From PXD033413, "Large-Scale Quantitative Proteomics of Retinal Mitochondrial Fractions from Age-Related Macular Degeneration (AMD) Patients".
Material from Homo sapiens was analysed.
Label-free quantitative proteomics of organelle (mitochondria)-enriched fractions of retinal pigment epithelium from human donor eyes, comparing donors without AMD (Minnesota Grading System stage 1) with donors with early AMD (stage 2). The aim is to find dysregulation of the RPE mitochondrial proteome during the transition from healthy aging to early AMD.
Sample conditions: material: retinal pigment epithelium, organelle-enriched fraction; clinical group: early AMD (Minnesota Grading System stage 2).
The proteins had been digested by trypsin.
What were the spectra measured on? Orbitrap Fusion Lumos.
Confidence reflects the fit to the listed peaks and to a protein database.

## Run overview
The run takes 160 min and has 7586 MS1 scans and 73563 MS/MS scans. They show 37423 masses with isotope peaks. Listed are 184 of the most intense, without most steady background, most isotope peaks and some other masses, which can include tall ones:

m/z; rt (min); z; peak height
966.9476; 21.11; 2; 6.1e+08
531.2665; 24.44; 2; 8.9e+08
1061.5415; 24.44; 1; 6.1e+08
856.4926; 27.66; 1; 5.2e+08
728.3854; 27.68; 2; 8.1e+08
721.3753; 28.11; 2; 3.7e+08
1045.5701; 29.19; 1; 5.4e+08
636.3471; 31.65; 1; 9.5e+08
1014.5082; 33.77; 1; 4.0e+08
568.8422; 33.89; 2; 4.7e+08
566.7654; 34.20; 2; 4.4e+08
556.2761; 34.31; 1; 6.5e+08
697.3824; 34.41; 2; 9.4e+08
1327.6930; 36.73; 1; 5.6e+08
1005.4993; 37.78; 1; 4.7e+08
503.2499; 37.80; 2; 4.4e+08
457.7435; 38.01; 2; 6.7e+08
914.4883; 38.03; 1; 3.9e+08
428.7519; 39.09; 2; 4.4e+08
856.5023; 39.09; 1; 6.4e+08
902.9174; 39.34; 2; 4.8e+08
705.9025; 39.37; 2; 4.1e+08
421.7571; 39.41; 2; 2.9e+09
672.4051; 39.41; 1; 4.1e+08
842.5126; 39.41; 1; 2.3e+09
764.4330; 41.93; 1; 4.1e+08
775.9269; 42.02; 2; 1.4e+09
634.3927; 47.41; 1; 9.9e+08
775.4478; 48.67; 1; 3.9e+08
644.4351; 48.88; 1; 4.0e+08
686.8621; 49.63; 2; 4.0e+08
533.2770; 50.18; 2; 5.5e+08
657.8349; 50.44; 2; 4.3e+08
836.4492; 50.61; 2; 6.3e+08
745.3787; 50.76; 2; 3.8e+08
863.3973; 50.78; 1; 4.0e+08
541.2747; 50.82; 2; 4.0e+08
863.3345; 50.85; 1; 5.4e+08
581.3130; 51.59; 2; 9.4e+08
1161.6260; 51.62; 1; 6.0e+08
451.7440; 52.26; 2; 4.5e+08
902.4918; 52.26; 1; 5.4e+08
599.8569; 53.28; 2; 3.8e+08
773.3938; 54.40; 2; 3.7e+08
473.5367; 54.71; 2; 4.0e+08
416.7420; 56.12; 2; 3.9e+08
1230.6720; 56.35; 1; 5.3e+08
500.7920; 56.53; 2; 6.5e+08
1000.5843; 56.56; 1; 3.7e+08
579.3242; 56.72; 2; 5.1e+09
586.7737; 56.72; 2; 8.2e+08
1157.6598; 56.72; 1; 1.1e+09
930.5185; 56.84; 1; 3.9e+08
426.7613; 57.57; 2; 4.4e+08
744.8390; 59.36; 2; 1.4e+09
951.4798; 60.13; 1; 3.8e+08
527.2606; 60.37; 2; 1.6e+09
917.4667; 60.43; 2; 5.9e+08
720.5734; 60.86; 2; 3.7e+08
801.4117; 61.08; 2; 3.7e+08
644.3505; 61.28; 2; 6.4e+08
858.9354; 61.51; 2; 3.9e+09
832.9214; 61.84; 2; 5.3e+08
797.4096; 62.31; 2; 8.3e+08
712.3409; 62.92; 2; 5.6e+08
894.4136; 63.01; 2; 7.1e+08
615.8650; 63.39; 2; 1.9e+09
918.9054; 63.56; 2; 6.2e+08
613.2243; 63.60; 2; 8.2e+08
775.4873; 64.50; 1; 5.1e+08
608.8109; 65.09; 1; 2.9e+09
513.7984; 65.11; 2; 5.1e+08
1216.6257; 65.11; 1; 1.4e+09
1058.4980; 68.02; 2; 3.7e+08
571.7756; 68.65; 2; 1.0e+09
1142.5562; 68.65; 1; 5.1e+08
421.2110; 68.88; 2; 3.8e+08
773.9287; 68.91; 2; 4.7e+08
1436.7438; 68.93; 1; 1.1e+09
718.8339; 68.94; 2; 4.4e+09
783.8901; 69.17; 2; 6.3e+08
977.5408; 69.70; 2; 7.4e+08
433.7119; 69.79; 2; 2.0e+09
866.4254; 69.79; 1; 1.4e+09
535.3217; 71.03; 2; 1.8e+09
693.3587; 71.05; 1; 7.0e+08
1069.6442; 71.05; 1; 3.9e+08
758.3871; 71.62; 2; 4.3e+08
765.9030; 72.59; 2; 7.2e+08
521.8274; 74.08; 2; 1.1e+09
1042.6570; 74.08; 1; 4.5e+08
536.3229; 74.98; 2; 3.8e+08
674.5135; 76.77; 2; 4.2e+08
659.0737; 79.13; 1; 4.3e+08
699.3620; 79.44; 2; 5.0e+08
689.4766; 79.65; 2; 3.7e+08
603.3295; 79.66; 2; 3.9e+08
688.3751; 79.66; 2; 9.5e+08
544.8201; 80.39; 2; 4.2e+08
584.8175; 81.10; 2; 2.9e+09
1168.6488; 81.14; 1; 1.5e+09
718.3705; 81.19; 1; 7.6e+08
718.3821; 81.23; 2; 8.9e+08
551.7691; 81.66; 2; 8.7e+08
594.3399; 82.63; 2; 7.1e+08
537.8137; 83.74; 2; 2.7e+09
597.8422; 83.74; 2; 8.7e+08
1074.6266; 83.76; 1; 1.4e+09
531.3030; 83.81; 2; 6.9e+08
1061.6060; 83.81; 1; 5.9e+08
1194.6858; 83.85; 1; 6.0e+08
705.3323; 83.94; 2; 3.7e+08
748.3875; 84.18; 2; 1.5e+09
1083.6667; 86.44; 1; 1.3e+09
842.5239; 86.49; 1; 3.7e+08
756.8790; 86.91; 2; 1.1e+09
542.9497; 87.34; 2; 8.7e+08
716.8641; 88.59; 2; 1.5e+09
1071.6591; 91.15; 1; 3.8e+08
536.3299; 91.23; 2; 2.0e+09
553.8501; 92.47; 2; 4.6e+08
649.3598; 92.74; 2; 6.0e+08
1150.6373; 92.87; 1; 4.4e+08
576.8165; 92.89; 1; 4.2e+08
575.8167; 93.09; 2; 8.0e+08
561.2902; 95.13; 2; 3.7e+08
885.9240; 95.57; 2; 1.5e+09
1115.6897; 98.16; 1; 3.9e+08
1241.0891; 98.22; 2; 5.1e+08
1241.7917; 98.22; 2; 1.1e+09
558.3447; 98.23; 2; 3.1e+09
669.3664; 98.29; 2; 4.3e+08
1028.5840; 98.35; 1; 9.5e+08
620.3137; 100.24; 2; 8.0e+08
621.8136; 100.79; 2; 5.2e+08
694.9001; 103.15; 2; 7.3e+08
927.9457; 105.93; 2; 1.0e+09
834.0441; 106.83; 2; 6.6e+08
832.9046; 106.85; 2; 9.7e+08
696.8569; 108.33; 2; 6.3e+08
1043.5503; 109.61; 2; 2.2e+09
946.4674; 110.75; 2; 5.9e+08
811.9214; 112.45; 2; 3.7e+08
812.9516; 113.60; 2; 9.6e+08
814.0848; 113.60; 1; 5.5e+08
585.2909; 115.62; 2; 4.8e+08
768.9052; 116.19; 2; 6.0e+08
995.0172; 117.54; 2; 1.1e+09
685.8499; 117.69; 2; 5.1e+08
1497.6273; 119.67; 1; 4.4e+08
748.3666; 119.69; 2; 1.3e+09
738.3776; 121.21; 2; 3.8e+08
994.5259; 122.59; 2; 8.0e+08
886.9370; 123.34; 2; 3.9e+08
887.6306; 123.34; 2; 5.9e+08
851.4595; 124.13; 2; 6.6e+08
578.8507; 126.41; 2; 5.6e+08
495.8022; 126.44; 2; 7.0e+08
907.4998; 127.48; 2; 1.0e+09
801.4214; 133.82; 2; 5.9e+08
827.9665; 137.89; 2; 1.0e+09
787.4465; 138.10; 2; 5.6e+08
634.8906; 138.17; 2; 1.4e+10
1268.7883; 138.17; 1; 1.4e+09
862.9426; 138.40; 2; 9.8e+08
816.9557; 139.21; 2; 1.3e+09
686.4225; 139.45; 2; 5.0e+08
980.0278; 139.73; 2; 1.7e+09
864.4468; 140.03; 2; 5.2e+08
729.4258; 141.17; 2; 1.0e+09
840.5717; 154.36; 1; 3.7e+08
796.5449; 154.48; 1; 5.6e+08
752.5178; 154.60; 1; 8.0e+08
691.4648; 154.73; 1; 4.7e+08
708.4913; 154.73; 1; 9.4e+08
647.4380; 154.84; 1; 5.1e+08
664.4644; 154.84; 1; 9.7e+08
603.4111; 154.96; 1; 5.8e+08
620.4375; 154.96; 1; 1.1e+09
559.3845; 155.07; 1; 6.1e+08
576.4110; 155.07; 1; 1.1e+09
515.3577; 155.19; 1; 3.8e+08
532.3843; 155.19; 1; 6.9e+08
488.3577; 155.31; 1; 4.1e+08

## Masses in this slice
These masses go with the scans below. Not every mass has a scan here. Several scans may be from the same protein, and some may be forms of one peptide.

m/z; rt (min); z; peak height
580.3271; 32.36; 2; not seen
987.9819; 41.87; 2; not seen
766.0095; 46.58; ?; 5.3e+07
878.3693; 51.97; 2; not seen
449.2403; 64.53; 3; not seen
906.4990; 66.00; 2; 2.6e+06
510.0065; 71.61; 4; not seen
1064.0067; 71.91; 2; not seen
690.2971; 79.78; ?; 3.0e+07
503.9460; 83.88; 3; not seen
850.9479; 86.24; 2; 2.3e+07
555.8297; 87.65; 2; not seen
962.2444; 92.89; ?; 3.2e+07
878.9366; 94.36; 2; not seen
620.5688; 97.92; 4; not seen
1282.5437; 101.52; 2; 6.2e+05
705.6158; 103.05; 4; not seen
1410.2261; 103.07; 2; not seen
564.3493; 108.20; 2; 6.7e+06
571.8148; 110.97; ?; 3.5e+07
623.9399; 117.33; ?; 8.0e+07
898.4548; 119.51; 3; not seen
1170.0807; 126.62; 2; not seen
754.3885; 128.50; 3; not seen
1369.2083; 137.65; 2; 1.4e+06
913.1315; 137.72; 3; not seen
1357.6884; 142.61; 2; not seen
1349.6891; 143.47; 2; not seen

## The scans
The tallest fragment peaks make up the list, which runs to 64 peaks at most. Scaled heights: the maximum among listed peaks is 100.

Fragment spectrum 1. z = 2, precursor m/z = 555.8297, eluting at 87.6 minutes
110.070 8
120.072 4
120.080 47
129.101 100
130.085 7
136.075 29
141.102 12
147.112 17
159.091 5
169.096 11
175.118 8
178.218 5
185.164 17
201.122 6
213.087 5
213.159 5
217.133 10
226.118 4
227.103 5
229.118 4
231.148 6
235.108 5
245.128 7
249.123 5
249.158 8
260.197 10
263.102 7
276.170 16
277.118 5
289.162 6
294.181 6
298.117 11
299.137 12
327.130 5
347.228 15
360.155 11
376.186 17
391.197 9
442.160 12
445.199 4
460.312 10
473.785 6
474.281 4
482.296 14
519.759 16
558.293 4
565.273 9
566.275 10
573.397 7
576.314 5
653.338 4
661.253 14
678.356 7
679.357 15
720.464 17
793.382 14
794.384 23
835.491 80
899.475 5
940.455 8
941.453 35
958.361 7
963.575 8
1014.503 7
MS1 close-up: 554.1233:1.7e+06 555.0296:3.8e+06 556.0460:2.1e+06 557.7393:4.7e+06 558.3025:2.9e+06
Best match: FKDFLLSLK 0.99
Fragment matches:
110.070 8 n/a
120.072 4 n/a
120.080 47 immonium F
129.101 100 y(1)-H2O
130.085 7 y(1)-NH3
136.075 29 n/a
141.102 12 n/a
147.112 17 y(1)
159.091 5 n/a
169.096 11 n/a
175.118 8 n/a
178.218 5 n/a
185.164 17 n/a
201.122 6 n/a
213.087 5 n/a
213.159 5 n/a
217.133 10 n/a
226.118 4 n/a
227.103 5 n/a
229.118 4 n/a
231.148 6 n/a
235.108 5 n/a
245.128 7 n/a
249.123 5 n/a
249.158 8 n/a
260.197 10 y(2)
263.102 7 n/a
276.170 16 b(2)
277.118 5 n/a
289.162 6 n/a
294.181 6 n/a
298.117 11 n/a
299.137 12 n/a
327.130 5 n/a
347.228 15 y(3)
360.155 11 n/a
376.186 17 DFL internal
391.197 9 b(3)
442.160 12 n/a
445.199 4 n/a
460.312 10 y(4)
473.785 6 y(8)-NH3++
474.281 4 n/a
482.296 14 y(8)++
519.759 16 n/a
558.293 4 n/a
565.273 9 n/a
566.275 10 n/a
573.397 7 y(5)
576.314 5 n/a
653.338 4 n/a
661.253 14 n/a
678.356 7 n/a
679.357 15 n/a
720.464 17 y(6)
793.382 14 n/a
794.384 23 n/a
835.491 80 y(7)
899.475 5 n/a
940.455 8 n/a
941.453 35 n/a
958.361 7 n/a
963.575 8 n/a
1014.503 7 n/a
Further peaks fit a co-eluting peptide: APFDLFENR (2+), giving b(2) 169.096, y(1) 175.118, y(2) 289.162, y(4) 565.273, y(5) 678.356, y(6) 793.382, y(7) 940.455

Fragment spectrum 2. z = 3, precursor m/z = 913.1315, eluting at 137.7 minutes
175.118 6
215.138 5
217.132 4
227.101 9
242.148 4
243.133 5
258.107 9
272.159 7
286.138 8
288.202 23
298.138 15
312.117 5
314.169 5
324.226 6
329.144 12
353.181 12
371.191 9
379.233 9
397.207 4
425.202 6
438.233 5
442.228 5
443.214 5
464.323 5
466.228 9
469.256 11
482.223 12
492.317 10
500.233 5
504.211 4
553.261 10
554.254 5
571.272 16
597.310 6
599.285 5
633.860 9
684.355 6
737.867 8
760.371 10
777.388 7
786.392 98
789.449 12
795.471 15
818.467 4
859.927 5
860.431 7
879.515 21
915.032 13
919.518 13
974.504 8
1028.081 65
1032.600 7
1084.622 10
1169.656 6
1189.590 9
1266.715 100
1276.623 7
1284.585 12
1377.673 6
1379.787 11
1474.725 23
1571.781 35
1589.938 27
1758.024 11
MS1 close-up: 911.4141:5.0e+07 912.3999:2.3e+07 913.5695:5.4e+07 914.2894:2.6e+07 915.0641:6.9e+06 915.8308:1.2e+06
Best match: TTTMSILTGLFPPTSGSATIYGHDIR 0.90
Fragment matches:
175.118 6 y(1)
215.138 5 n/a
217.132 4 n/a
227.101 9 n/a
242.148 4 n/a
243.133 5 n/a
258.107 9 n/a
272.159 7 LTG internal
286.138 8 b(3)-H2O
288.202 23 y(2)
298.138 15 n/a
312.117 5 n/a
314.169 5 n/a
324.226 6 n/a
329.144 12 n/a
353.181 12 n/a
371.191 9 n/a
379.233 9 n/a
397.207 4 n/a
425.202 6 n/a
438.233 5 n/a
442.228 5 n/a
443.214 5 n/a
464.323 5 n/a
466.228 9 n/a
469.256 11 n/a
482.223 12 n/a
492.317 10 n/a
500.233 5 n/a
504.211 4 b(5)-H2O
553.261 10 n/a
554.254 5 n/a
571.272 16 n/a
597.310 6 y(5)
599.285 5 n/a
633.860 9 n/a
684.355 6 n/a
737.867 8 y(14)++
760.371 10 y(6)
777.388 7 y(15)-H2O++
786.392 98 y(15)++
789.449 12 n/a
795.471 15 n/a
818.467 4 n/a
859.927 5 y(16)++
860.431 7 y(16)++ iso1
879.515 21 n/a
915.032 13 n/a
919.518 13 n/a
974.504 8 y(8)
1028.081 65 n/a
1032.600 7 n/a
1084.622 10 n/a
1169.656 6 n/a
1189.590 9 y(11)
1266.715 100 n/a
1276.623 7 y(12)
1284.585 12 n/a
1377.673 6 y(13)
1379.787 11 n/a
1474.725 23 y(14)
1571.781 35 y(15)
1589.938 27 n/a
1758.024 11 n/a
Further peaks fit a co-eluting peptide: ELQEALPEAPAPLLPHITATSLLGTR (3+), giving b(2) 243.133, b(3) 371.191, b(4) 500.233, b(5) 571.272, b(6) 684.355, y(8) 818.467, y(9) 919.518, y(10) 1032.600, y(11) 1169.656, y(12) 1266.715, y(15) 1589.938, y(17) 1758.024

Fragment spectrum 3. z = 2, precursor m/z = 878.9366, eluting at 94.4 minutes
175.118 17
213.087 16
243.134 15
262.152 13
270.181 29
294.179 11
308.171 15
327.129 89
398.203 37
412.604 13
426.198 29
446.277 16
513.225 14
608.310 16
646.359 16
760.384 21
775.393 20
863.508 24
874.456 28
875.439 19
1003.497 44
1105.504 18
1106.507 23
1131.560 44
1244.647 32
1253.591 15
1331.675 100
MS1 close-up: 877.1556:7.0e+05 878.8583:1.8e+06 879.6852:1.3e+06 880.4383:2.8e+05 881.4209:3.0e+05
Best match: PDNVSLQEVEAEALSR 0.99
Fragment matches:
175.118 17 y(1)
213.087 16 b(2)
243.134 15 n/a
262.152 13 y(2)
270.181 29 n/a
294.179 11 n/a
308.171 15 n/a
327.129 89 b(3)
398.203 37 a(4)
412.604 13 n/a
426.198 29 b(4)
446.277 16 y(4)
513.225 14 b(5)
608.310 16 b(6)-H2O
646.359 16 y(6)
760.384 21 n/a
775.393 20 y(7)
863.508 24 n/a
874.456 28 y(8)
875.439 19 n/a
1003.497 44 y(9)
1105.504 18 n/a
1106.507 23 n/a
1131.560 44 y(10)
1244.647 32 y(11)
1253.591 15 n/a
1331.675 100 y(12)

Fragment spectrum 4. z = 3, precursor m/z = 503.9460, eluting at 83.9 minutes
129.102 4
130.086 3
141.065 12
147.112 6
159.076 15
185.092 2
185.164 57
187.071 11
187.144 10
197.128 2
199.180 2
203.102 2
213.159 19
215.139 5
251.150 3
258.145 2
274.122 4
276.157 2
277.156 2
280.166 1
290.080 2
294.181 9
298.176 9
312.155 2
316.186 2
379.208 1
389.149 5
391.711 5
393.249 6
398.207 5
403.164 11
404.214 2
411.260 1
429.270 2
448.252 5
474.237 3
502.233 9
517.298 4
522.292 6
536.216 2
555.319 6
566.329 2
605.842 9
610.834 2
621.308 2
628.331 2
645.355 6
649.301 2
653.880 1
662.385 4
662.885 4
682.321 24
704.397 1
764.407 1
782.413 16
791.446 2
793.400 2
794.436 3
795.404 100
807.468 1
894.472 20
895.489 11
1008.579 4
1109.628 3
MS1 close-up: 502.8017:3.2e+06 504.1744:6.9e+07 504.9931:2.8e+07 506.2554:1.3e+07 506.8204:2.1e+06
Best match: GELTTLIHQLQEK 0.99
Fragment matches:
129.102 4 y(1)-H2O
130.086 3 y(1)-NH3
141.065 12 n/a
147.112 6 y(1)
159.076 15 a(2)
185.092 2 n/a
185.164 57 n/a
187.071 11 b(2)
187.144 10 n/a
197.128 2 n/a
199.180 2 n/a
203.102 2 n/a
213.159 19 n/a
215.139 5 n/a
251.150 3 n/a
258.145 2 y(2)-H2O
274.122 4 n/a
276.157 2 y(2)
277.156 2 n/a
280.166 1 n/a
290.080 2 n/a
294.181 9 n/a
298.176 9 LTT-H2O internal
312.155 2 n/a
316.186 2 LTT internal
379.208 1 IHQ internal
389.149 5 n/a
391.711 5 y(6)++
393.249 6 n/a
398.207 5 n/a
403.164 11 n/a
404.214 2 y(3)
411.260 1 n/a
429.270 2 LTTL internal
448.252 5 y(7)++
474.237 3 n/a
502.233 9 n/a
517.298 4 y(4)
522.292 6 n/a
536.216 2 n/a
555.319 6 y(9)++
566.329 2 n/a
605.842 9 y(10)++
610.834 2 n/a
621.308 2 n/a
628.331 2 y(5)-NH3
645.355 6 y(5)
649.301 2 n/a
653.880 1 n/a
662.385 4 y(11)++
662.885 4 y(11)++ iso1
682.321 24 n/a
704.397 1 n/a
764.407 1 y(6)-H2O
782.413 16 y(6)
791.446 2 n/a
793.400 2 n/a
794.436 3 n/a
795.404 100 n/a
807.468 1 n/a
894.472 20 n/a
895.489 11 y(7)
1008.579 4 y(8)
1109.628 3 y(9)
Further peaks fit a co-eluting peptide: LVLC(cam)EVFK (2+), giving b(2) 213.159, y(2) 294.181, y(3) 393.249, y(4) 522.292, y(5) 682.321, y(6) 795.404, y(7) 894.472

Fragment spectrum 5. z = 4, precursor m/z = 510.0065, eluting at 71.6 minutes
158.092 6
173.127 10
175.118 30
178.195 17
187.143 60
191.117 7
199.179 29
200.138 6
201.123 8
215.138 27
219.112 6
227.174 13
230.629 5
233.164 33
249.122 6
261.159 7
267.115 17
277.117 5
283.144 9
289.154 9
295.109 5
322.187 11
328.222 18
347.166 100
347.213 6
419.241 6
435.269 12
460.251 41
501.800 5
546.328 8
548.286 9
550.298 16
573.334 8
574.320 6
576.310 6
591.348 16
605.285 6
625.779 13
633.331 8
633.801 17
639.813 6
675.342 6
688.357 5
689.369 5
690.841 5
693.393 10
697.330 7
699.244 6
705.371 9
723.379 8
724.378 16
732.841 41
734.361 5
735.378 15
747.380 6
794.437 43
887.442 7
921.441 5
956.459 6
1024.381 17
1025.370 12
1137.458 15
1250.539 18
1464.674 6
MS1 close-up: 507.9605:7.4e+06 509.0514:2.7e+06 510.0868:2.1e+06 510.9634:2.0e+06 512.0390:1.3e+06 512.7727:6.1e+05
Best match: TILLSTHHMDEADLLGDR 0.90
Fragment matches:
158.092 6 y(1)-NH3
173.127 10 n/a
175.118 30 y(1)
178.195 17 n/a
187.143 60 a(2)
191.117 7 n/a
199.179 29 n/a
200.138 6 n/a
201.123 8 n/a
215.138 27 b(2)
219.112 6 n/a
227.174 13 n/a
230.629 5 y(4)++
233.164 33 n/a
249.122 6 n/a
261.159 7 n/a
267.115 17 n/a
277.117 5 n/a
283.144 9 n/a
289.154 9 n/a
295.109 5 n/a
322.187 11 n/a
328.222 18 b(3)
347.166 100 y(3)
347.213 6 n/a
419.241 6 n/a
435.269 12 n/a
460.251 41 y(4)
501.800 5 n/a
546.328 8 n/a
548.286 9 n/a
550.298 16 n/a
573.334 8 y(5)
574.320 6 n/a
576.310 6 n/a
591.348 16 n/a
605.285 6 n/a
625.779 13 n/a
633.331 8 n/a
633.801 17 n/a
639.813 6 b(11)++
675.342 6 n/a
688.357 5 y(6)
689.369 5 n/a
690.841 5 n/a
693.393 10 n/a
697.330 7 n/a
699.244 6 n/a
705.371 9 n/a
723.379 8 n/a
724.378 16 n/a
732.841 41 b(13)++
734.361 5 n/a
735.378 15 n/a
747.380 6 n/a
794.437 43 n/a
887.442 7 n/a
921.441 5 n/a
956.459 6 n/a
1024.381 17 n/a
1025.370 12 n/a
1137.458 15 n/a
1250.539 18 n/a
1464.674 6 b(13)

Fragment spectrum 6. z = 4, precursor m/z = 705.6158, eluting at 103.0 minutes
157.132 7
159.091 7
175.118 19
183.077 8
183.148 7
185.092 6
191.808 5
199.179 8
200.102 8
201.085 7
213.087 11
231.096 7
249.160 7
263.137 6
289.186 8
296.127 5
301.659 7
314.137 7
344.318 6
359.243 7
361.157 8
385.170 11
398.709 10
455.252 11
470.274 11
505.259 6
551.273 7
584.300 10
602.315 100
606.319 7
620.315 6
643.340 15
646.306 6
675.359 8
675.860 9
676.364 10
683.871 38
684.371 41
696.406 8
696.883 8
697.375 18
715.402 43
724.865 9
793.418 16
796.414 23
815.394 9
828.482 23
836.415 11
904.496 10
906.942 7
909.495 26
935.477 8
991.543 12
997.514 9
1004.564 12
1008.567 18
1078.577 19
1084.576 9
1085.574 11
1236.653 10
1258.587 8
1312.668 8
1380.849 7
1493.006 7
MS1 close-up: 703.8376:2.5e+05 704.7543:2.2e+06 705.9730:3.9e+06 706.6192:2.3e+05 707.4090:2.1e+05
Best match: KHVASC(cam)LLVSDTSTELSYILPSEAAK 0.90
Fragment matches:
157.132 7 n/a
159.091 7 n/a
175.118 19 n/a
183.077 8 EA-H2O internal
183.148 7 n/a
185.092 6 PS internal
191.808 5 n/a
199.179 8 n/a
200.102 8 n/a
201.085 7 EA internal
213.087 11 TE-H2O internal
231.096 7 TE internal
249.160 7 n/a
263.137 6 n/a
289.186 8 y(3)
296.127 5 n/a
301.659 7 y(6)++
314.137 7 PSE internal
344.318 6 n/a
359.243 7 n/a
361.157 8 n/a
385.170 11 PSEA internal
398.709 10 b(7)++
455.252 11 b(8)++
470.274 11 n/a
505.259 6 y(5)
551.273 7 n/a
584.300 10 y(6)-H2O
602.315 100 y(6)
606.319 7 n/a
620.315 6 n/a
643.340 15 n/a
646.306 6 n/a
675.359 8 n/a
675.860 9 n/a
676.364 10 n/a
683.871 38 n/a
684.371 41 n/a
696.406 8 n/a
696.883 8 n/a
697.375 18 n/a
715.402 43 y(7)
724.865 9 n/a
793.418 16 n/a
796.414 23 b(7)
815.394 9 n/a
828.482 23 y(8)
836.415 11 n/a
904.496 10 n/a
906.942 7 n/a
909.495 26 b(8)
935.477 8 n/a
991.543 12 y(9)
997.514 9 n/a
1004.564 12 n/a
1008.567 18 b(9)
1078.577 19 y(10)
1084.576 9 n/a
1085.574 11 n/a
1236.653 10 n/a
1258.587 8 n/a
1312.668 8 n/a
1380.849 7 n/a
1493.006 7 n/a

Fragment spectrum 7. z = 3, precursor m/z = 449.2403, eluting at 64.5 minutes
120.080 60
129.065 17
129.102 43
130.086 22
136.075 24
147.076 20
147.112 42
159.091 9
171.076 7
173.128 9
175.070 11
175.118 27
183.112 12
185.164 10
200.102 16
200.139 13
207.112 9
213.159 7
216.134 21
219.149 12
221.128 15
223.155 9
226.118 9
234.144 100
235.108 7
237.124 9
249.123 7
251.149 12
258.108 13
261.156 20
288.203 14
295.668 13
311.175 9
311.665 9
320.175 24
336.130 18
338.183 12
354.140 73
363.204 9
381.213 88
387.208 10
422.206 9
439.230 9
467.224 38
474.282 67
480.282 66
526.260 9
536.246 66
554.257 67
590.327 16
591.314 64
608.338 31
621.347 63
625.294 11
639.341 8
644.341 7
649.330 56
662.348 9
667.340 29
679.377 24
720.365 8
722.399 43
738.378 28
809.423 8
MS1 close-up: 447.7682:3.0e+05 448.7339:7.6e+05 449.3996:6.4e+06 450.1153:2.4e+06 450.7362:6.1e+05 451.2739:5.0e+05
Best match: SEHISLAQVFSK 0.99
Fragment matches:
120.080 60 immonium F
129.065 17 n/a
129.102 43 y(1)-H2O
130.086 22 y(1)-NH3
136.075 24 n/a
147.076 20 n/a
147.112 42 y(1)
159.091 9 n/a
171.076 7 n/a
173.128 9 n/a
175.070 11 n/a
175.118 27 n/a
183.112 12 n/a
185.164 10 n/a
200.102 16 AQ internal
200.139 13 n/a
207.112 9 FS-CO internal
213.159 7 n/a
216.134 21 y(2)-H2O
219.149 12 n/a
221.128 15 n/a
223.155 9 HI-CO internal
226.118 9 n/a
234.144 100 y(2)
235.108 7 FS internal
237.124 9 n/a
249.123 7 n/a
251.149 12 HI internal
258.108 13 n/a
261.156 20 n/a
288.203 14 n/a
295.668 13 y(5)-H2O++
311.175 9 n/a
311.665 9 n/a
320.175 24 n/a
336.130 18 b(3)-H2O
338.183 12 HIS internal
354.140 73 b(3)
363.204 9 y(3)-H2O
381.213 88 y(3)
387.208 10 n/a
422.206 9 n/a
439.230 9 a(4)
467.224 38 b(4)
474.282 67 n/a
480.282 66 y(4)
526.260 9 a(5)
536.246 66 b(5)-H2O
554.257 67 b(5)
590.327 16 y(5)-H2O
591.314 64 y(5)-NH3
608.338 31 y(5)
621.347 63 n/a
625.294 11 n/a
639.341 8 a(6)
644.341 7 n/a
649.330 56 b(6)-H2O
662.348 9 y(6)-NH3
667.340 29 b(6)
679.377 24 y(6)
720.365 8 b(7)-H2O
722.399 43 n/a
738.378 28 b(7)
809.423 8 n/a

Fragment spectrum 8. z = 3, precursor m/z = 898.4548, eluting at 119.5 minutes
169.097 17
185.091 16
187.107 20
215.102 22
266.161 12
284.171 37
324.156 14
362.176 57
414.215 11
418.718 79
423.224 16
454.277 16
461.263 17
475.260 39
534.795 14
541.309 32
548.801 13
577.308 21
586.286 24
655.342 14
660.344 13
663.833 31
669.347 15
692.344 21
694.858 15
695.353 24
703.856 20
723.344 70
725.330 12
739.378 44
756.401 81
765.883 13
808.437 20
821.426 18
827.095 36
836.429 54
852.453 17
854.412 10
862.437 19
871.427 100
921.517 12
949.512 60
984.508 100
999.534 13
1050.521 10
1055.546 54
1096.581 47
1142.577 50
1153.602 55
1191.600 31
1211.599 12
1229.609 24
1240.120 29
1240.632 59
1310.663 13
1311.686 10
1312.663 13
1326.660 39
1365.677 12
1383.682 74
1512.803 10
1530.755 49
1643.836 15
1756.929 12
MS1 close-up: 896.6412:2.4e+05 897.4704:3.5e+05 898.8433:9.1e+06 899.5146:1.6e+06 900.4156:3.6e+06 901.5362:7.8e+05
Best match: VDPPEVYHLLFGPSSALDSQSGLHK 0.99
Fragment matches:
169.097 17 n/a
185.091 16 PS internal
187.107 20 a(2)
215.102 22 b(2)
266.161 12 y(2)-H2O
284.171 37 y(2)
324.156 14 PPE internal
362.176 57 n/a
414.215 11 YHL internal
418.718 79 n/a
423.224 16 PPEV internal
454.277 16 y(4)
461.263 17 n/a
475.260 39 n/a
534.795 14 n/a
541.309 32 y(5)
548.801 13 n/a
577.308 21 n/a
586.286 24 PPEVY internal
655.342 14 n/a
660.344 13 n/a
663.833 31 y(13)++
669.347 15 n/a
692.344 21 y(14)++
694.858 15 n/a
695.353 24 n/a
703.856 20 n/a
723.344 70 PPEVYH internal
725.330 12 n/a
739.378 44 y(7)-NH3
756.401 81 y(7)
765.883 13 y(15)++
808.437 20 n/a
821.426 18 n/a
827.095 36 y(23)+++
836.429 54 n/a
852.453 17 n/a
854.412 10 n/a
862.437 19 n/a
871.427 100 y(8)
921.517 12 n/a
949.512 60 n/a
984.508 100 y(9)
999.534 13 n/a
1050.521 10 b(9)
1055.546 54 y(10)
1096.581 47 n/a
1142.577 50 y(11)
1153.602 55 n/a
1191.600 31 y(22)++
1211.599 12 y(12)-H2O
1229.609 24 y(12)
1240.120 29 y(23)++
1240.632 59 y(23)++ iso1
1310.663 13 b(11)
1311.686 10 n/a
1312.663 13 n/a
1326.660 39 y(13)
1365.677 12 y(14)-H2O
1383.682 74 y(14)
1512.803 10 n/a
1530.755 49 y(15)
1643.836 15 y(16)
1756.929 12 y(17)

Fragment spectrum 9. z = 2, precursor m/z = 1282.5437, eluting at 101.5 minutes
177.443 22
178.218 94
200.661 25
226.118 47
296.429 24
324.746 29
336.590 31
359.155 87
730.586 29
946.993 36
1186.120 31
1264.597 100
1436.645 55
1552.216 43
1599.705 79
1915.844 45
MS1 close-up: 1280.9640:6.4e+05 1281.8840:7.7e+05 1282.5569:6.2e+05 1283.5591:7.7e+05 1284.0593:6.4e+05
Best match: GDEGAGYTDVYGDYRPLFDNPQD 0.60
Fragment matches:
177.443 22 n/a
178.218 94 n/a
200.661 25 n/a
226.118 47 PQ internal
296.429 24 n/a
324.746 29 n/a
336.590 31 n/a
359.155 87 y(3)
730.586 29 n/a
946.993 36 n/a
1186.120 31 n/a
1264.597 100 y(10)
1436.645 55 y(12)
1552.216 43 n/a
1599.705 79 y(13)
1915.844 45 n/a

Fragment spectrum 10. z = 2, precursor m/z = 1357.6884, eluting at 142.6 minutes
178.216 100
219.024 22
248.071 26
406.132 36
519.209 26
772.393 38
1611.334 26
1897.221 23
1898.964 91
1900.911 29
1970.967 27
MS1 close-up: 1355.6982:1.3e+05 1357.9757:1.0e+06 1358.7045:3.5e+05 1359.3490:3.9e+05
Best match: M(ox)EELLLAPALLEQLTC(cam)TPGSGELGR 0.60
Fragment matches:
178.216 100 n/a
219.024 22 n/a
248.071 26 n/a
406.132 36 b(3)
519.209 26 b(4)
772.393 38 y(8)
1611.334 26 n/a
1897.221 23 n/a
1898.964 91 y(18)
1900.911 29 n/a
1970.967 27 n/a

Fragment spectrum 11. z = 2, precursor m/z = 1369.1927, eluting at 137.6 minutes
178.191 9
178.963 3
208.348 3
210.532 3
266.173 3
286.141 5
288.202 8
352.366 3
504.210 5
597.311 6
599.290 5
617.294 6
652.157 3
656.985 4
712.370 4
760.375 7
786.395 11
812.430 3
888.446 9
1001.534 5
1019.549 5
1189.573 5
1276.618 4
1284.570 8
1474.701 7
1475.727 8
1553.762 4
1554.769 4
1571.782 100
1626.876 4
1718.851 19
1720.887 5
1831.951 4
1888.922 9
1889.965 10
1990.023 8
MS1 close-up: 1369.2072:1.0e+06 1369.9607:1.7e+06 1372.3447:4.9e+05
Same neutral mass as scan 2, in a different charge state and at about the same time. Shared peaks include that scan's y(2), y(5), y(6), y(11), y(12), y(14), y(15) and y(15)++.
Best match: TTTMSILTGLFPPTSGSATIYGHDIR 0.90
Fragment matches:
178.191 9 n/a
178.963 3 n/a
208.348 3 n/a
210.532 3 n/a
266.173 3 n/a
286.141 5 b(3)-H2O
288.202 8 y(2)
352.366 3 n/a
504.210 5 b(5)-H2O
597.311 6 y(5)
599.290 5 n/a
617.294 6 b(6)-H2O
652.157 3 n/a
656.985 4 n/a
712.370 4 n/a
760.375 7 y(6)
786.395 11 y(15)++
812.430 3 n/a
888.446 9 b(9)-H2O
1001.534 5 b(10)-H2O
1019.549 5 b(10)
1189.573 5 y(11)
1276.618 4 y(12)
1284.570 8 n/a
1474.701 7 y(14)
1475.727 8 n/a
1553.762 4 y(15)-H2O
1554.769 4 y(15)-NH3
1571.782 100 y(15)
1626.876 4 n/a
1718.851 19 y(16)
1720.887 5 n/a
1831.951 4 y(17)
1888.922 9 y(18)
1889.965 10 n/a
1990.023 8 y(19)

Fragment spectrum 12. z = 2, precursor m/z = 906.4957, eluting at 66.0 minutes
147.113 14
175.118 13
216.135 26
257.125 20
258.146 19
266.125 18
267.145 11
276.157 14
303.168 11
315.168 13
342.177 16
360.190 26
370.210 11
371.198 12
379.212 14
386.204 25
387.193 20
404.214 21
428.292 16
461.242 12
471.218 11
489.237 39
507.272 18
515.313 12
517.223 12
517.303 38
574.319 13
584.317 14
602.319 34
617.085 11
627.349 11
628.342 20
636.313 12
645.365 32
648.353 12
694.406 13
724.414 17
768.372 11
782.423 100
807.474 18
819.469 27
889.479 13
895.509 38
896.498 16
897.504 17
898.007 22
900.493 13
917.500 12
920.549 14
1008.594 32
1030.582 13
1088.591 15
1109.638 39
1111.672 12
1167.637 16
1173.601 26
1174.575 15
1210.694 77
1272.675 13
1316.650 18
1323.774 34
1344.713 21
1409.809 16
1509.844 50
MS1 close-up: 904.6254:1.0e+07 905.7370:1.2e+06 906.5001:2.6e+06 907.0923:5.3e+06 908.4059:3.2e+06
Relative to scan 4, the neutral mass is about 302.16 Da heavier. Shared peaks include scan 4's y(2), y(3), y(4), y(5), y(6), y(7), y(8) and y(9). Shifted by that mass: that scan's b(2) to 489.237 (b(5) here).
Best match: SSKGELTTLIHQLQEK 0.99
Fragment matches:
147.113 14 y(1)
175.118 13 n/a
216.135 26 SK internal
257.125 20 n/a
258.146 19 y(2)-H2O
266.125 18 HQ internal
267.145 11 n/a
276.157 14 y(2)
303.168 11 b(3)
315.168 13 KGE internal
342.177 16 b(4)-H2O
360.190 26 b(4)
370.210 11 QLQ internal
371.198 12 LQE internal
379.212 14 IHQ internal
386.204 25 y(3)-H2O
387.193 20 y(3)-NH3
404.214 21 y(3)
428.292 16 n/a
461.242 12 a(5)
471.218 11 b(5)-H2O
489.237 39 b(5)
507.272 18 b(10)-NH3++
515.313 12 n/a
517.223 12 n/a
517.303 38 y(4)
574.319 13 a(6)
584.317 14 b(11)++
602.319 34 b(6)
617.085 11 n/a
627.349 11 y(5)-H2O
628.342 20 y(5)-NH3
636.313 12 n/a
645.365 32 y(5)
648.353 12 b(12)++
694.406 13 n/a
724.414 17 n/a
768.372 11 n/a
782.423 100 y(6)
807.474 18 n/a
819.469 27 y(14)++
889.479 13 n/a
895.509 38 y(7)
896.498 16 n/a
897.504 17 precursor-H2O++
898.007 22 precursor-NH3++
900.493 13 n/a
917.500 12 b(9)
920.549 14 n/a
1008.594 32 y(8)
1030.582 13 b(10)
1088.591 15 n/a
1109.638 39 y(9)
1111.672 12 n/a
1167.637 16 b(11)
1173.601 26 n/a
1174.575 15 n/a
1210.694 77 y(10)
1272.675 13 n/a
1316.650 18 n/a
1323.774 34 y(11)
1344.713 21 n/a
1409.809 16 n/a
1509.844 50 y(13)

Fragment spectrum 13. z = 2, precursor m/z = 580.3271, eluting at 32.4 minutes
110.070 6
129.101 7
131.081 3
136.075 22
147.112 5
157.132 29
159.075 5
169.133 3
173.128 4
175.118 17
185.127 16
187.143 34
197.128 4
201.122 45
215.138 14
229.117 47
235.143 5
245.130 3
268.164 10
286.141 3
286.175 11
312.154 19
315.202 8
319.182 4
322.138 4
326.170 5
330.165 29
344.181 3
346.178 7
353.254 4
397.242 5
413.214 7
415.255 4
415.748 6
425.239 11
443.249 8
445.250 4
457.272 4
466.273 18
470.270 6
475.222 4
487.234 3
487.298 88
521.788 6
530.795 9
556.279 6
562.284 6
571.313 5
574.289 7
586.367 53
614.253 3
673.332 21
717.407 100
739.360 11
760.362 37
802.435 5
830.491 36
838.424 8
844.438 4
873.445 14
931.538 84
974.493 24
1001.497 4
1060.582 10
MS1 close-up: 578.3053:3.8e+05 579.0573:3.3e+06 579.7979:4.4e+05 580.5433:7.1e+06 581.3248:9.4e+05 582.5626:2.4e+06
Best match: VETLMVPSKR 0.99
Fragment matches:
110.070 6 n/a
129.101 7 n/a
131.081 3 n/a
136.075 22 n/a
147.112 5 n/a
157.132 29 n/a
159.075 5 n/a
169.133 3 VP-CO internal
173.128 4 n/a
175.118 17 y(1)
185.127 16 n/a
187.143 34 TL-CO internal
197.128 4 VP internal
201.122 45 a(2)
215.138 14 TL internal
229.117 47 b(2)
235.143 5 n/a
245.130 3 LM internal
268.164 10 n/a
286.141 3 n/a
286.175 11 n/a
312.154 19 b(3)-H2O
315.202 8 n/a
319.182 4 n/a
322.138 4 n/a
326.170 5 ETL-H2O internal
330.165 29 b(3)
344.181 3 ETL internal
346.178 7 TLM internal
353.254 4 n/a
397.242 5 n/a
413.214 7 n/a
415.255 4 a(4)
415.748 6 y(7)++
425.239 11 b(4)-H2O
443.249 8 b(4)
445.250 4 TLMV internal
457.272 4 y(8)-H2O++
466.273 18 y(8)++
470.270 6 y(4)-NH3
475.222 4 ETLM internal
487.234 3 n/a
487.298 88 y(4)
521.788 6 y(9)-H2O++
530.795 9 y(9)++
556.279 6 b(5)-H2O
562.284 6 n/a
571.313 5 n/a
574.289 7 b(5)
586.367 53 y(5)
614.253 3 n/a
673.332 21 n/a
717.407 100 y(6)
739.360 11 n/a
760.362 37 n/a
802.435 5 n/a
830.491 36 y(7)
838.424 8 n/a
844.438 4 n/a
873.445 14 n/a
931.538 84 y(8)
974.493 24 n/a
1001.497 4 n/a
1060.582 10 y(9)

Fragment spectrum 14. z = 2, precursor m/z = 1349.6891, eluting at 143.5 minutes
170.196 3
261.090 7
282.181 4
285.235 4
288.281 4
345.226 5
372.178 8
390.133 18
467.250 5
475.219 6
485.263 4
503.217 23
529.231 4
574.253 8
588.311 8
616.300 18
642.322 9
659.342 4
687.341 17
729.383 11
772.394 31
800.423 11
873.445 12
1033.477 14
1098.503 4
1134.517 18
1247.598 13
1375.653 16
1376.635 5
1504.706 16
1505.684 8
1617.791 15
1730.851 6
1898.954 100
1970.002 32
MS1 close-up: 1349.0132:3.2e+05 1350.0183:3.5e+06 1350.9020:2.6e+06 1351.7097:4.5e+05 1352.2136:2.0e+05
Best match: MEELLLAPALLEQLTC(cam)TPGSGELGR 0.99
Fragment matches:
170.196 3 n/a
261.090 7 b(2)
282.181 4 LAP internal
285.235 4 n/a
288.281 4 n/a
345.226 5 y(3)
372.178 8 EEL internal
390.133 18 b(3)
467.250 5 n/a
475.219 6 a(4)
485.263 4 EELL internal
503.217 23 b(4)
529.231 4 n/a
574.253 8 n/a
588.311 8 n/a
616.300 18 b(5)
642.322 9 n/a
659.342 4 n/a
687.341 17 n/a
729.383 11 b(6)
772.394 31 y(8)
800.423 11 b(7)
873.445 12 y(9)
1033.477 14 y(10)
1098.503 4 n/a
1134.517 18 y(11)
1247.598 13 y(12)
1375.653 16 y(13)
1376.635 5 n/a
1504.706 16 y(14)
1505.684 8 n/a
1617.791 15 y(15)
1730.851 6 y(16)
1898.954 100 y(18)
1970.002 32 y(19)

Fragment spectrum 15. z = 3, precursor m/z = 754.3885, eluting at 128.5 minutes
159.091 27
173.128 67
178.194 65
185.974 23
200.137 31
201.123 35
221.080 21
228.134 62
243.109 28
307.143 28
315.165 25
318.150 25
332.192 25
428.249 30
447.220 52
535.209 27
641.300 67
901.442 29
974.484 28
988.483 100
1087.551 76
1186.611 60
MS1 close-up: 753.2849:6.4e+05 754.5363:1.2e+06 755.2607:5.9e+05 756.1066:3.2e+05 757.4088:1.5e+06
Best match: LSLNLYENQVVSFLGHN(deam)GAGK 0.98
Fragment matches:
159.091 27 n/a
173.128 67 a(2)
178.194 65 n/a
185.974 23 n/a
200.137 31 LN-CO internal
201.123 35 b(2)
221.080 21 n/a
228.134 62 LN internal
243.109 28 NQ internal
307.143 28 n/a
315.165 25 y(4)-NH3
318.150 25 n/a
332.192 25 y(4)
428.249 30 b(4)
447.220 52 y(5)
535.209 27 n/a
641.300 67 y(7)
901.442 29 y(9)
974.484 28 y(18)++
988.483 100 y(10)
1087.551 76 y(11)
1186.611 60 y(12)

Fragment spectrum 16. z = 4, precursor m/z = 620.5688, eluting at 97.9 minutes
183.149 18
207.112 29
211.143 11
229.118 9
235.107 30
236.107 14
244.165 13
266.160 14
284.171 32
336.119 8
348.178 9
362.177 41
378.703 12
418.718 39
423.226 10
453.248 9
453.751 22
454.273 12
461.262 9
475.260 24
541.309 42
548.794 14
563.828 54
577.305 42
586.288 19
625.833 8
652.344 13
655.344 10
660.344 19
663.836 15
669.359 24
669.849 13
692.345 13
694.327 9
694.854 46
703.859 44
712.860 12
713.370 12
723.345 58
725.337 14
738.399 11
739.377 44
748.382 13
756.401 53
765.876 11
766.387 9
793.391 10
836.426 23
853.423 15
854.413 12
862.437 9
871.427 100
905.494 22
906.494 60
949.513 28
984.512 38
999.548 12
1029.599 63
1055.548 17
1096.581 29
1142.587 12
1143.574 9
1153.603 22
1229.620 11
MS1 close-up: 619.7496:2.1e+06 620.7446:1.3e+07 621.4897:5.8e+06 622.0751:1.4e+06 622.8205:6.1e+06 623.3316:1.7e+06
Relative to scan 8, this peptide measures about 214.10 Da lighter. Shared peaks include scan 8's y(8), y(9), y(10), y(11), y(12), y(13)++, y(14)++ and y(15)++. Shifted by that mass: that scan's b(9) to 836.426 (b(7) here), b(11) to 1096.581 (b(9) here).
Best match: PPEVYHLLFGPSSALDSQSGLHK 0.99
Fragment matches:
183.149 18 n/a
207.112 29 n/a
211.143 11 n/a
229.118 9 EV internal
235.107 30 n/a
236.107 14 n/a
244.165 13 n/a
266.160 14 y(2)-H2O
284.171 32 y(2)
336.119 8 n/a
348.178 9 n/a
362.177 41 b(6)++
378.703 12 y(7)++
418.718 39 b(7)++
423.226 10 b(4)
453.248 9 n/a
453.751 22 n/a
454.273 12 y(4)
461.262 9 n/a
475.260 24 b(8)++
541.309 42 y(5)
548.794 14 b(9)++
563.828 54 n/a
577.305 42 b(10)++
586.288 19 b(5)
625.833 8 b(11)++
652.344 13 y(6)-NH3
655.344 10 n/a
660.344 19 b(12)-H2O++
663.836 15 y(13)++
669.359 24 n/a
669.849 13 n/a
692.345 13 y(14)++
694.327 9 n/a
694.854 46 n/a
703.859 44 b(13)-H2O++
712.860 12 b(13)++
713.370 12 n/a
723.345 58 b(6)
725.337 14 n/a
738.399 11 n/a
739.377 44 y(7)-NH3
748.382 13 b(14)++
756.401 53 y(7)
765.876 11 y(15)++
766.387 9 n/a
793.391 10 n/a
836.426 23 b(7)
853.423 15 y(8)-H2O
854.413 12 n/a
862.437 9 b(16)++
871.427 100 y(8)
905.494 22 n/a
906.494 60 n/a
949.513 28 b(8)
984.512 38 y(9)
999.548 12 n/a
1029.599 63 n/a
1055.548 17 y(10)
1096.581 29 b(9)
1142.587 12 y(11)
1143.574 9 n/a
1153.603 22 b(10)
1229.620 11 y(12)

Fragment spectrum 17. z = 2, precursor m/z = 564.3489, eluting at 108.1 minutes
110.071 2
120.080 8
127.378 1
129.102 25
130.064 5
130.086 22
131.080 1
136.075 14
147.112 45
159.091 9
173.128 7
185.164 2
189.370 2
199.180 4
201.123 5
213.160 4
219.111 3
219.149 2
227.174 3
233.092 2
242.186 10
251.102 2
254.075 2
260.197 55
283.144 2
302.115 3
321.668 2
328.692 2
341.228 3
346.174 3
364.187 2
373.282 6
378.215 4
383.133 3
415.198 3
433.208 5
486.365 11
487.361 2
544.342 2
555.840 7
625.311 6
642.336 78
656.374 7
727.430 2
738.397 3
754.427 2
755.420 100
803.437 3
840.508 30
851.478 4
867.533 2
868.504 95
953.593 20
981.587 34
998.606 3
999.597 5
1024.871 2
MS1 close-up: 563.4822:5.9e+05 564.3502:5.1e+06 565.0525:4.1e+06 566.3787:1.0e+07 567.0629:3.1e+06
Best match: RAIWDLILK 0.95
Fragment matches:
110.071 2 n/a
120.080 8 n/a
127.378 1 n/a
129.102 25 y(1)-H2O
130.064 5 n/a
130.086 22 y(1)-NH3
131.080 1 n/a
136.075 14 n/a
147.112 45 y(1)
159.091 9 immonium W
173.128 7 n/a
185.164 2 n/a
189.370 2 n/a
199.180 4 LI-CO internal
201.123 5 n/a
213.160 4 n/a
219.111 3 n/a
219.149 2 n/a
227.174 3 LI internal
233.092 2 n/a
242.186 10 y(2)-H2O
251.102 2 n/a
254.075 2 n/a
260.197 55 y(2)
283.144 2 n/a
302.115 3 WD internal
321.668 2 b(5)++
328.692 2 n/a
341.228 3 b(3)
346.174 3 n/a
364.187 2 n/a
373.282 6 y(3)
378.215 4 b(6)++
383.133 3 n/a
415.198 3 IWD internal
433.208 5 n/a
486.365 11 y(4)
487.361 2 n/a
544.342 2 n/a
555.840 7 precursor-NH3++
625.311 6 b(5)-NH3
642.336 78 b(5)
656.374 7 n/a
727.430 2 n/a
738.397 3 b(6)-NH3
754.427 2 n/a
755.420 100 b(6)
803.437 3 n/a
840.508 30 a(7)
851.478 4 b(7)-NH3
867.533 2 n/a
868.504 95 b(7)
953.593 20 a(8)
981.587 34 b(8)
998.606 3 n/a
999.597 5 n/a
1024.871 2 n/a

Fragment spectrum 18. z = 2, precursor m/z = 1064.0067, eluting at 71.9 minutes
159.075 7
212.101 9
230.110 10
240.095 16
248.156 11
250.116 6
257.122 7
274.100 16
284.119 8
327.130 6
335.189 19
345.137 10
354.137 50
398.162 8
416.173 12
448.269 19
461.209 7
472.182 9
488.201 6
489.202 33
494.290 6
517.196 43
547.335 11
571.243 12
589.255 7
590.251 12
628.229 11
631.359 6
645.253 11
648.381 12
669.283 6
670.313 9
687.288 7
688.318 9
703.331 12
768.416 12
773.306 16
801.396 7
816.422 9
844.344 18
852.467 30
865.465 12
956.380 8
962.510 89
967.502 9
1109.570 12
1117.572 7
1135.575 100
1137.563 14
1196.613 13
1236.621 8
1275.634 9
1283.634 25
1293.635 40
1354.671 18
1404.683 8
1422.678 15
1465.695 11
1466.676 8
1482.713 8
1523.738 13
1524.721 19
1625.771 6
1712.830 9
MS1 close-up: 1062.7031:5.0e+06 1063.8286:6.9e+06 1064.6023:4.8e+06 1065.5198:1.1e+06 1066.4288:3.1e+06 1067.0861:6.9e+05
Best match: AASADSTTEGTPADGFTVLSTK 0.90
Fragment matches:
159.075 7 n/a
212.101 9 b(3)-H2O
230.110 10 b(3)
240.095 16 n/a
248.156 11 y(2)
250.116 6 n/a
257.122 7 n/a
274.100 16 SAD internal
284.119 8 PAD internal
327.130 6 n/a
335.189 19 y(3)
345.137 10 ASAD internal
354.137 50 n/a
398.162 8 b(5)-H2O
416.173 12 b(5)
448.269 19 y(4)
461.209 7 n/a
472.182 9 n/a
488.201 6 n/a
489.202 33 n/a
494.290 6 n/a
517.196 43 n/a
547.335 11 y(5)
571.243 12 n/a
589.255 7 PADGFT internal
590.251 12 n/a
628.229 11 n/a
631.359 6 y(6)-NH3
645.253 11 n/a
648.381 12 y(6)
669.283 6 n/a
670.313 9 n/a
687.288 7 b(8)-H2O
688.318 9 n/a
703.331 12 y(14)-NH3++
768.416 12 n/a
773.306 16 n/a
801.396 7 n/a
816.422 9 n/a
844.344 18 n/a
852.467 30 y(8)
865.465 12 n/a
956.380 8 n/a
962.510 89 n/a
967.502 9 y(9)
1109.570 12 n/a
1117.572 7 y(11)-H2O
1135.575 100 y(11)
1137.563 14 n/a
1196.613 13 n/a
1236.621 8 y(12)
1275.634 9 y(13)-H2O
1283.634 25 n/a
1293.635 40 y(13)
1354.671 18 n/a
1404.683 8 y(14)-H2O
1422.678 15 y(14)
1465.695 11 n/a
1466.676 8 n/a
1482.713 8 n/a
1523.738 13 y(15)
1524.721 19 n/a
1625.771 6 n/a
1712.830 9 n/a

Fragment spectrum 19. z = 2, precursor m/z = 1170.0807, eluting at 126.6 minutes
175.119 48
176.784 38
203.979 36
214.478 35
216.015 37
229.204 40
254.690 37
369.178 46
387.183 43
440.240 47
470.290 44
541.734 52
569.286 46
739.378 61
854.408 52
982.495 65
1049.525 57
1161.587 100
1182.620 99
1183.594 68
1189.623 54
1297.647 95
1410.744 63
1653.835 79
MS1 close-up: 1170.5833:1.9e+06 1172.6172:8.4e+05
Best match: EISGLWNELDSLKDAVEHQR 0.99
Fragment matches:
175.119 48 y(1)
176.784 38 n/a
203.979 36 n/a
214.478 35 n/a
216.015 37 n/a
229.204 40 n/a
254.690 37 n/a
369.178 46 b(4)-H2O
387.183 43 b(4)
440.240 47 y(3)
470.290 44 n/a
541.734 52 n/a
569.286 46 y(4)
739.378 61 y(6)
854.408 52 y(7)
982.495 65 y(8)
1049.525 57 n/a
1161.587 100 precursor-NH3++
1182.620 99 y(10)
1183.594 68 n/a
1189.623 54 n/a
1297.647 95 y(11)
1410.744 63 y(12)
1653.835 79 y(14)

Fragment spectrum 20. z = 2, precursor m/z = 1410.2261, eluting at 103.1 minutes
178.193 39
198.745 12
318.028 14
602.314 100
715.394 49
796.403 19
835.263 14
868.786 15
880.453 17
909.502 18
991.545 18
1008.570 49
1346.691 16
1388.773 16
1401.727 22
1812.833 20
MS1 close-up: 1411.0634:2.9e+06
Same neutral mass as scan 6, at another charge and at about the same time. Recurring here: that scan's b(7), b(8), b(9), y(6), y(7) and y(9).
Best match: KHVASC(cam)LLVSDTSTELSYILPSEAAK 0.60
Fragment matches:
178.193 39 n/a
198.745 12 n/a
318.028 14 n/a
602.314 100 y(6)
715.394 49 y(7)
796.403 19 b(7)
835.263 14 n/a
868.786 15 n/a
880.453 17 n/a
909.502 18 b(8)
991.545 18 y(9)
1008.570 49 b(9)
1346.691 16 n/a
1388.773 16 n/a
1401.727 22 precursor-NH3++
1812.833 20 n/a

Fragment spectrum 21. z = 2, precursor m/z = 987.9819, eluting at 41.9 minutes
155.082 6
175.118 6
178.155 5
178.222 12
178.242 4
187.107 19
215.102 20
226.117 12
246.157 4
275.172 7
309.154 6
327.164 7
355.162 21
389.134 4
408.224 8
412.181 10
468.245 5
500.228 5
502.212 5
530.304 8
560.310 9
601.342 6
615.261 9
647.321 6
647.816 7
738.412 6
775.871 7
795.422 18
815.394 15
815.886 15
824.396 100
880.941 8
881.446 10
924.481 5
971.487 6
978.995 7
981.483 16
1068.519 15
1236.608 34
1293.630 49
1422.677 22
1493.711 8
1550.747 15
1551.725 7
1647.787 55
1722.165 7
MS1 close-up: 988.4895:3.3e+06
Best match: DVLPGAEGPASGEGHAGNLAR 0.99
Fragment matches:
155.082 6 PG internal
175.118 6 y(1)
178.155 5 n/a
178.222 12 n/a
178.242 4 n/a
187.107 19 a(2)
215.102 20 b(2)
226.117 12 PGA internal
246.157 4 y(2)
275.172 7 n/a
309.154 6 n/a
327.164 7 n/a
355.162 21 PGAE internal
389.134 4 n/a
408.224 8 n/a
412.181 10 PGAEG internal
468.245 5 n/a
500.228 5 n/a
502.212 5 n/a
530.304 8 y(5)
560.310 9 n/a
601.342 6 y(6)
615.261 9 n/a
647.321 6 y(14)++
647.816 7 n/a
738.412 6 n/a
775.871 7 y(17)++
795.422 18 y(8)
815.394 15 y(18)-H2O++
815.886 15 y(18)-NH3++
824.396 100 y(18)++
880.941 8 y(19)++
881.446 10 y(19)++ iso1
924.481 5 n/a
971.487 6 n/a
978.995 7 n/a
981.483 16 y(10)
1068.519 15 y(11)
1236.608 34 y(13)
1293.630 49 y(14)
1422.677 22 y(15)
1493.711 8 y(16)
1550.747 15 y(17)
1551.725 7 n/a
1647.787 55 y(18)
1722.165 7 n/a

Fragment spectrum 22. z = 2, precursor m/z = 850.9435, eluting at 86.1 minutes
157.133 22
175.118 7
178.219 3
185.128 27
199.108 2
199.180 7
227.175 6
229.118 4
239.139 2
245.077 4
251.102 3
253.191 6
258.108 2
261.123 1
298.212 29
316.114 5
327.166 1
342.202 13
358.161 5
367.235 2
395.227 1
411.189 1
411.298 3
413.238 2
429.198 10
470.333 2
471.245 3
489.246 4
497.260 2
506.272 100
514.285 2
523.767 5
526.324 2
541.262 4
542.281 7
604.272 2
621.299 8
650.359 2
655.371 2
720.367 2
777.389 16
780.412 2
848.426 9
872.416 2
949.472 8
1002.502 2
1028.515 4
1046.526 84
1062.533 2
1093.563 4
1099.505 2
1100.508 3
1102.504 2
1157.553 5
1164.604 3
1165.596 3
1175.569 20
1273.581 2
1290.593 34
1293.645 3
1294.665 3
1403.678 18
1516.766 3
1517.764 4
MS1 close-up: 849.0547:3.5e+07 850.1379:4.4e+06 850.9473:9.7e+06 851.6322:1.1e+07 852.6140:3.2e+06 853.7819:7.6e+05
Best match: AIILDEPTAGVDPYAR 0.99
Fragment matches:
157.133 22 a(2)
175.118 7 y(1)
178.219 3 n/a
185.128 27 b(2)
199.108 2 PT internal
199.180 7 II-CO internal
227.175 6 II internal
229.118 4 LD internal
239.139 2 n/a
245.077 4 DE internal
251.102 3 n/a
253.191 6 n/a
258.108 2 n/a
261.123 1 PY internal
298.212 29 b(3)
316.114 5 n/a
327.166 1 PTAG internal
342.202 13 ILD internal
358.161 5 LDE internal
367.235 2 n/a
395.227 1 n/a
411.189 1 n/a
411.298 3 b(4)
413.238 2 n/a
429.198 10 n/a
470.333 2 n/a
471.245 3 ILDE internal
489.246 4 y(4)-NH3
497.260 2 n/a
506.272 100 y(4)
514.285 2 n/a
523.767 5 y(10)++
526.324 2 b(5)
541.262 4 PTAGVD internal
542.281 7 n/a
604.272 2 y(5)-NH3
621.299 8 y(5)
650.359 2 n/a
655.371 2 b(6)
720.367 2 y(6)
777.389 16 y(7)
780.412 2 n/a
848.426 9 y(8)
872.416 2 n/a
949.472 8 y(9)
1002.502 2 n/a
1028.515 4 y(10)-H2O
1046.526 84 y(10)
1062.533 2 n/a
1093.563 4 n/a
1099.505 2 n/a
1100.508 3 n/a
1102.504 2 n/a
1157.553 5 y(11)-H2O
1164.604 3 n/a
1165.596 3 n/a
1175.569 20 y(11)
1273.581 2 y(12)-NH3
1290.593 34 y(12)
1293.645 3 n/a
1294.665 3 n/a
1403.678 18 y(13)
1516.766 3 y(14)
1517.764 4 y(14) iso1

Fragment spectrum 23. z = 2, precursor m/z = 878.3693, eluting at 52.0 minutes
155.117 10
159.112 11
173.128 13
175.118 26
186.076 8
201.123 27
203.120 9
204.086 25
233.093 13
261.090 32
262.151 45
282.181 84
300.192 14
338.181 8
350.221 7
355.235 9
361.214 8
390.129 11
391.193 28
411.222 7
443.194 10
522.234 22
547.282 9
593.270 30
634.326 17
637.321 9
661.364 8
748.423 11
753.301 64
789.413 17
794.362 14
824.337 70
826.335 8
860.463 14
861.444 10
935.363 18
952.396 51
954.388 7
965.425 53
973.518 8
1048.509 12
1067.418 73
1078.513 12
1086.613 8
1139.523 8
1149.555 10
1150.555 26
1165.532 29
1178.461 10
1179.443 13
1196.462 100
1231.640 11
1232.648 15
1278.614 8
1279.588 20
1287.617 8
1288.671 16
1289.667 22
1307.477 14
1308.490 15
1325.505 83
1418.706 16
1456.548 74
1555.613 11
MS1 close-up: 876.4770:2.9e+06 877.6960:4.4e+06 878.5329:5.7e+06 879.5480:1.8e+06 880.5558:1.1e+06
Best match: LSVMEEDQAC(cam)AMESR 0.99
Fragment matches:
155.117 10 n/a
159.112 11 n/a
173.128 13 a(2)
175.118 26 y(1)
186.076 8 n/a
201.123 27 b(2)
203.120 9 n/a
204.086 25 n/a
233.093 13 ME-CO internal
261.090 32 ME internal
262.151 45 y(2)
282.181 84 b(3)-H2O
300.192 14 b(3)
338.181 8 n/a
350.221 7 n/a
355.235 9 n/a
361.214 8 n/a
390.129 11 MEE internal
391.193 28 y(3)
411.222 7 n/a
443.194 10 n/a
522.234 22 y(4)
547.282 9 n/a
593.270 30 y(5)
634.326 17 n/a
637.321 9 n/a
661.364 8 n/a
748.423 11 n/a
753.301 64 y(6)
789.413 17 n/a
794.362 14 n/a
824.337 70 y(7)
826.335 8 n/a
860.463 14 n/a
861.444 10 n/a
935.363 18 y(8)-NH3
952.396 51 y(8)
954.388 7 n/a
965.425 53 n/a
973.518 8 n/a
1048.509 12 n/a
1067.418 73 y(9)
1078.513 12 n/a
1086.613 8 n/a
1139.523 8 n/a
1149.555 10 n/a
1150.555 26 n/a
1165.532 29 n/a
1178.461 10 y(10)-H2O
1179.443 13 y(10)-NH3
1196.462 100 y(10)
1231.640 11 n/a
1232.648 15 n/a
1278.614 8 n/a
1279.588 20 n/a
1287.617 8 n/a
1288.671 16 n/a
1289.667 22 n/a
1307.477 14 n/a
1308.490 15 y(11)-NH3
1325.505 83 y(11)
1418.706 16 n/a
1456.548 74 y(12)
1555.613 11 y(13)

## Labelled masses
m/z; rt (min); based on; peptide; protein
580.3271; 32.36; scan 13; VETLMVPSKR; KTN1
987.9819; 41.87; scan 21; DVLPGAEGPASGEGHAGNLAR; ABCA2
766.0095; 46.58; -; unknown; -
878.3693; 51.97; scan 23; LSVMEEDQAC(cam)AMESR; ABCA2
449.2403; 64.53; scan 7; SEHISLAQVFSK; ABCA2
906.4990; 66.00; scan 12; SSKGELTTLIHQLQEK; KTN1
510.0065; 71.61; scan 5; TILLSTHHMDEADLLGDR; ABCA2
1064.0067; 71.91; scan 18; AASADSTTEGTPADGFTVLSTK; MACROH2A1
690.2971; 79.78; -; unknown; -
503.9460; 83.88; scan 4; GELTTLIHQLQEK; KTN1
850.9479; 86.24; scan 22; AIILDEPTAGVDPYAR; ABCA2
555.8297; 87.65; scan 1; FKDFLLSLK; KTN1
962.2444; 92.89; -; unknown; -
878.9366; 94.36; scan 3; PDNVSLQEVEAEALSR; ABCA2
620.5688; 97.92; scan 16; PPEVYHLLFGPSSALDSQSGLHK; ABCA2
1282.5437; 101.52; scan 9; GDEGAGYTDVYGDYRPLFDNPQD (uncertain); ABCA2, if the peptide is right
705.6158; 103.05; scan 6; KHVASC(cam)LLVSDTSTELSYILPSEAAK; ABCA2
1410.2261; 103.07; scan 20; KHVASC(cam)LLVSDTSTELSYILPSEAAK (uncertain); ABCA2, if the peptide is right
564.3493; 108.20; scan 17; RAIWDLILK; ABCA2
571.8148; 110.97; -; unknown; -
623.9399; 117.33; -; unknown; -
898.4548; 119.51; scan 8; VDPPEVYHLLFGPSSALDSQSGLHK; ABCA2
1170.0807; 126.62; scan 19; EISGLWNELDSLKDAVEHQR; KTN1
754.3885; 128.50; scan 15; LSLNLYENQVVSFLGHN(deam)GAGK; ABCA2
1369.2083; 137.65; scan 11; TTTMSILTGLFPPTSGSATIYGHDIR; ABCA2
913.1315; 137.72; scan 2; TTTMSILTGLFPPTSGSATIYGHDIR; ABCA2
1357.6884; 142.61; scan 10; M(ox)EELLLAPALLEQLTC(cam)TPGSGELGR (uncertain); ABCA2, if the peptide is right
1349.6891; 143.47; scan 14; MEELLLAPALLEQLTC(cam)TPGSGELGR; ABCA2

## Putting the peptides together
- Scans 1, 4, 12, 13 and 19: 5 peptides of Kinectin (KTN1, Q86UP2). These scans cover residues 181-190, 284-292, 322-337 and 1007-1026 of its 1357 residues.
- Scans 2, 3, 5, 6, 7, 8, 11, 14, 15, 16, 17, 21, 22 and 23: 13 peptides of ATP-binding cassette sub-family A member 2 (ABCA2, Q9BZC7). These scans cover residues 184-208, 224-248, 957-971, 1010-1056, 1143-1167, 1173-1190, 1259-1284, 1341-1361, 1406-1421 and 2322-2333 of its 2435 residues. Scans 9, 10 and 20 may belong here too.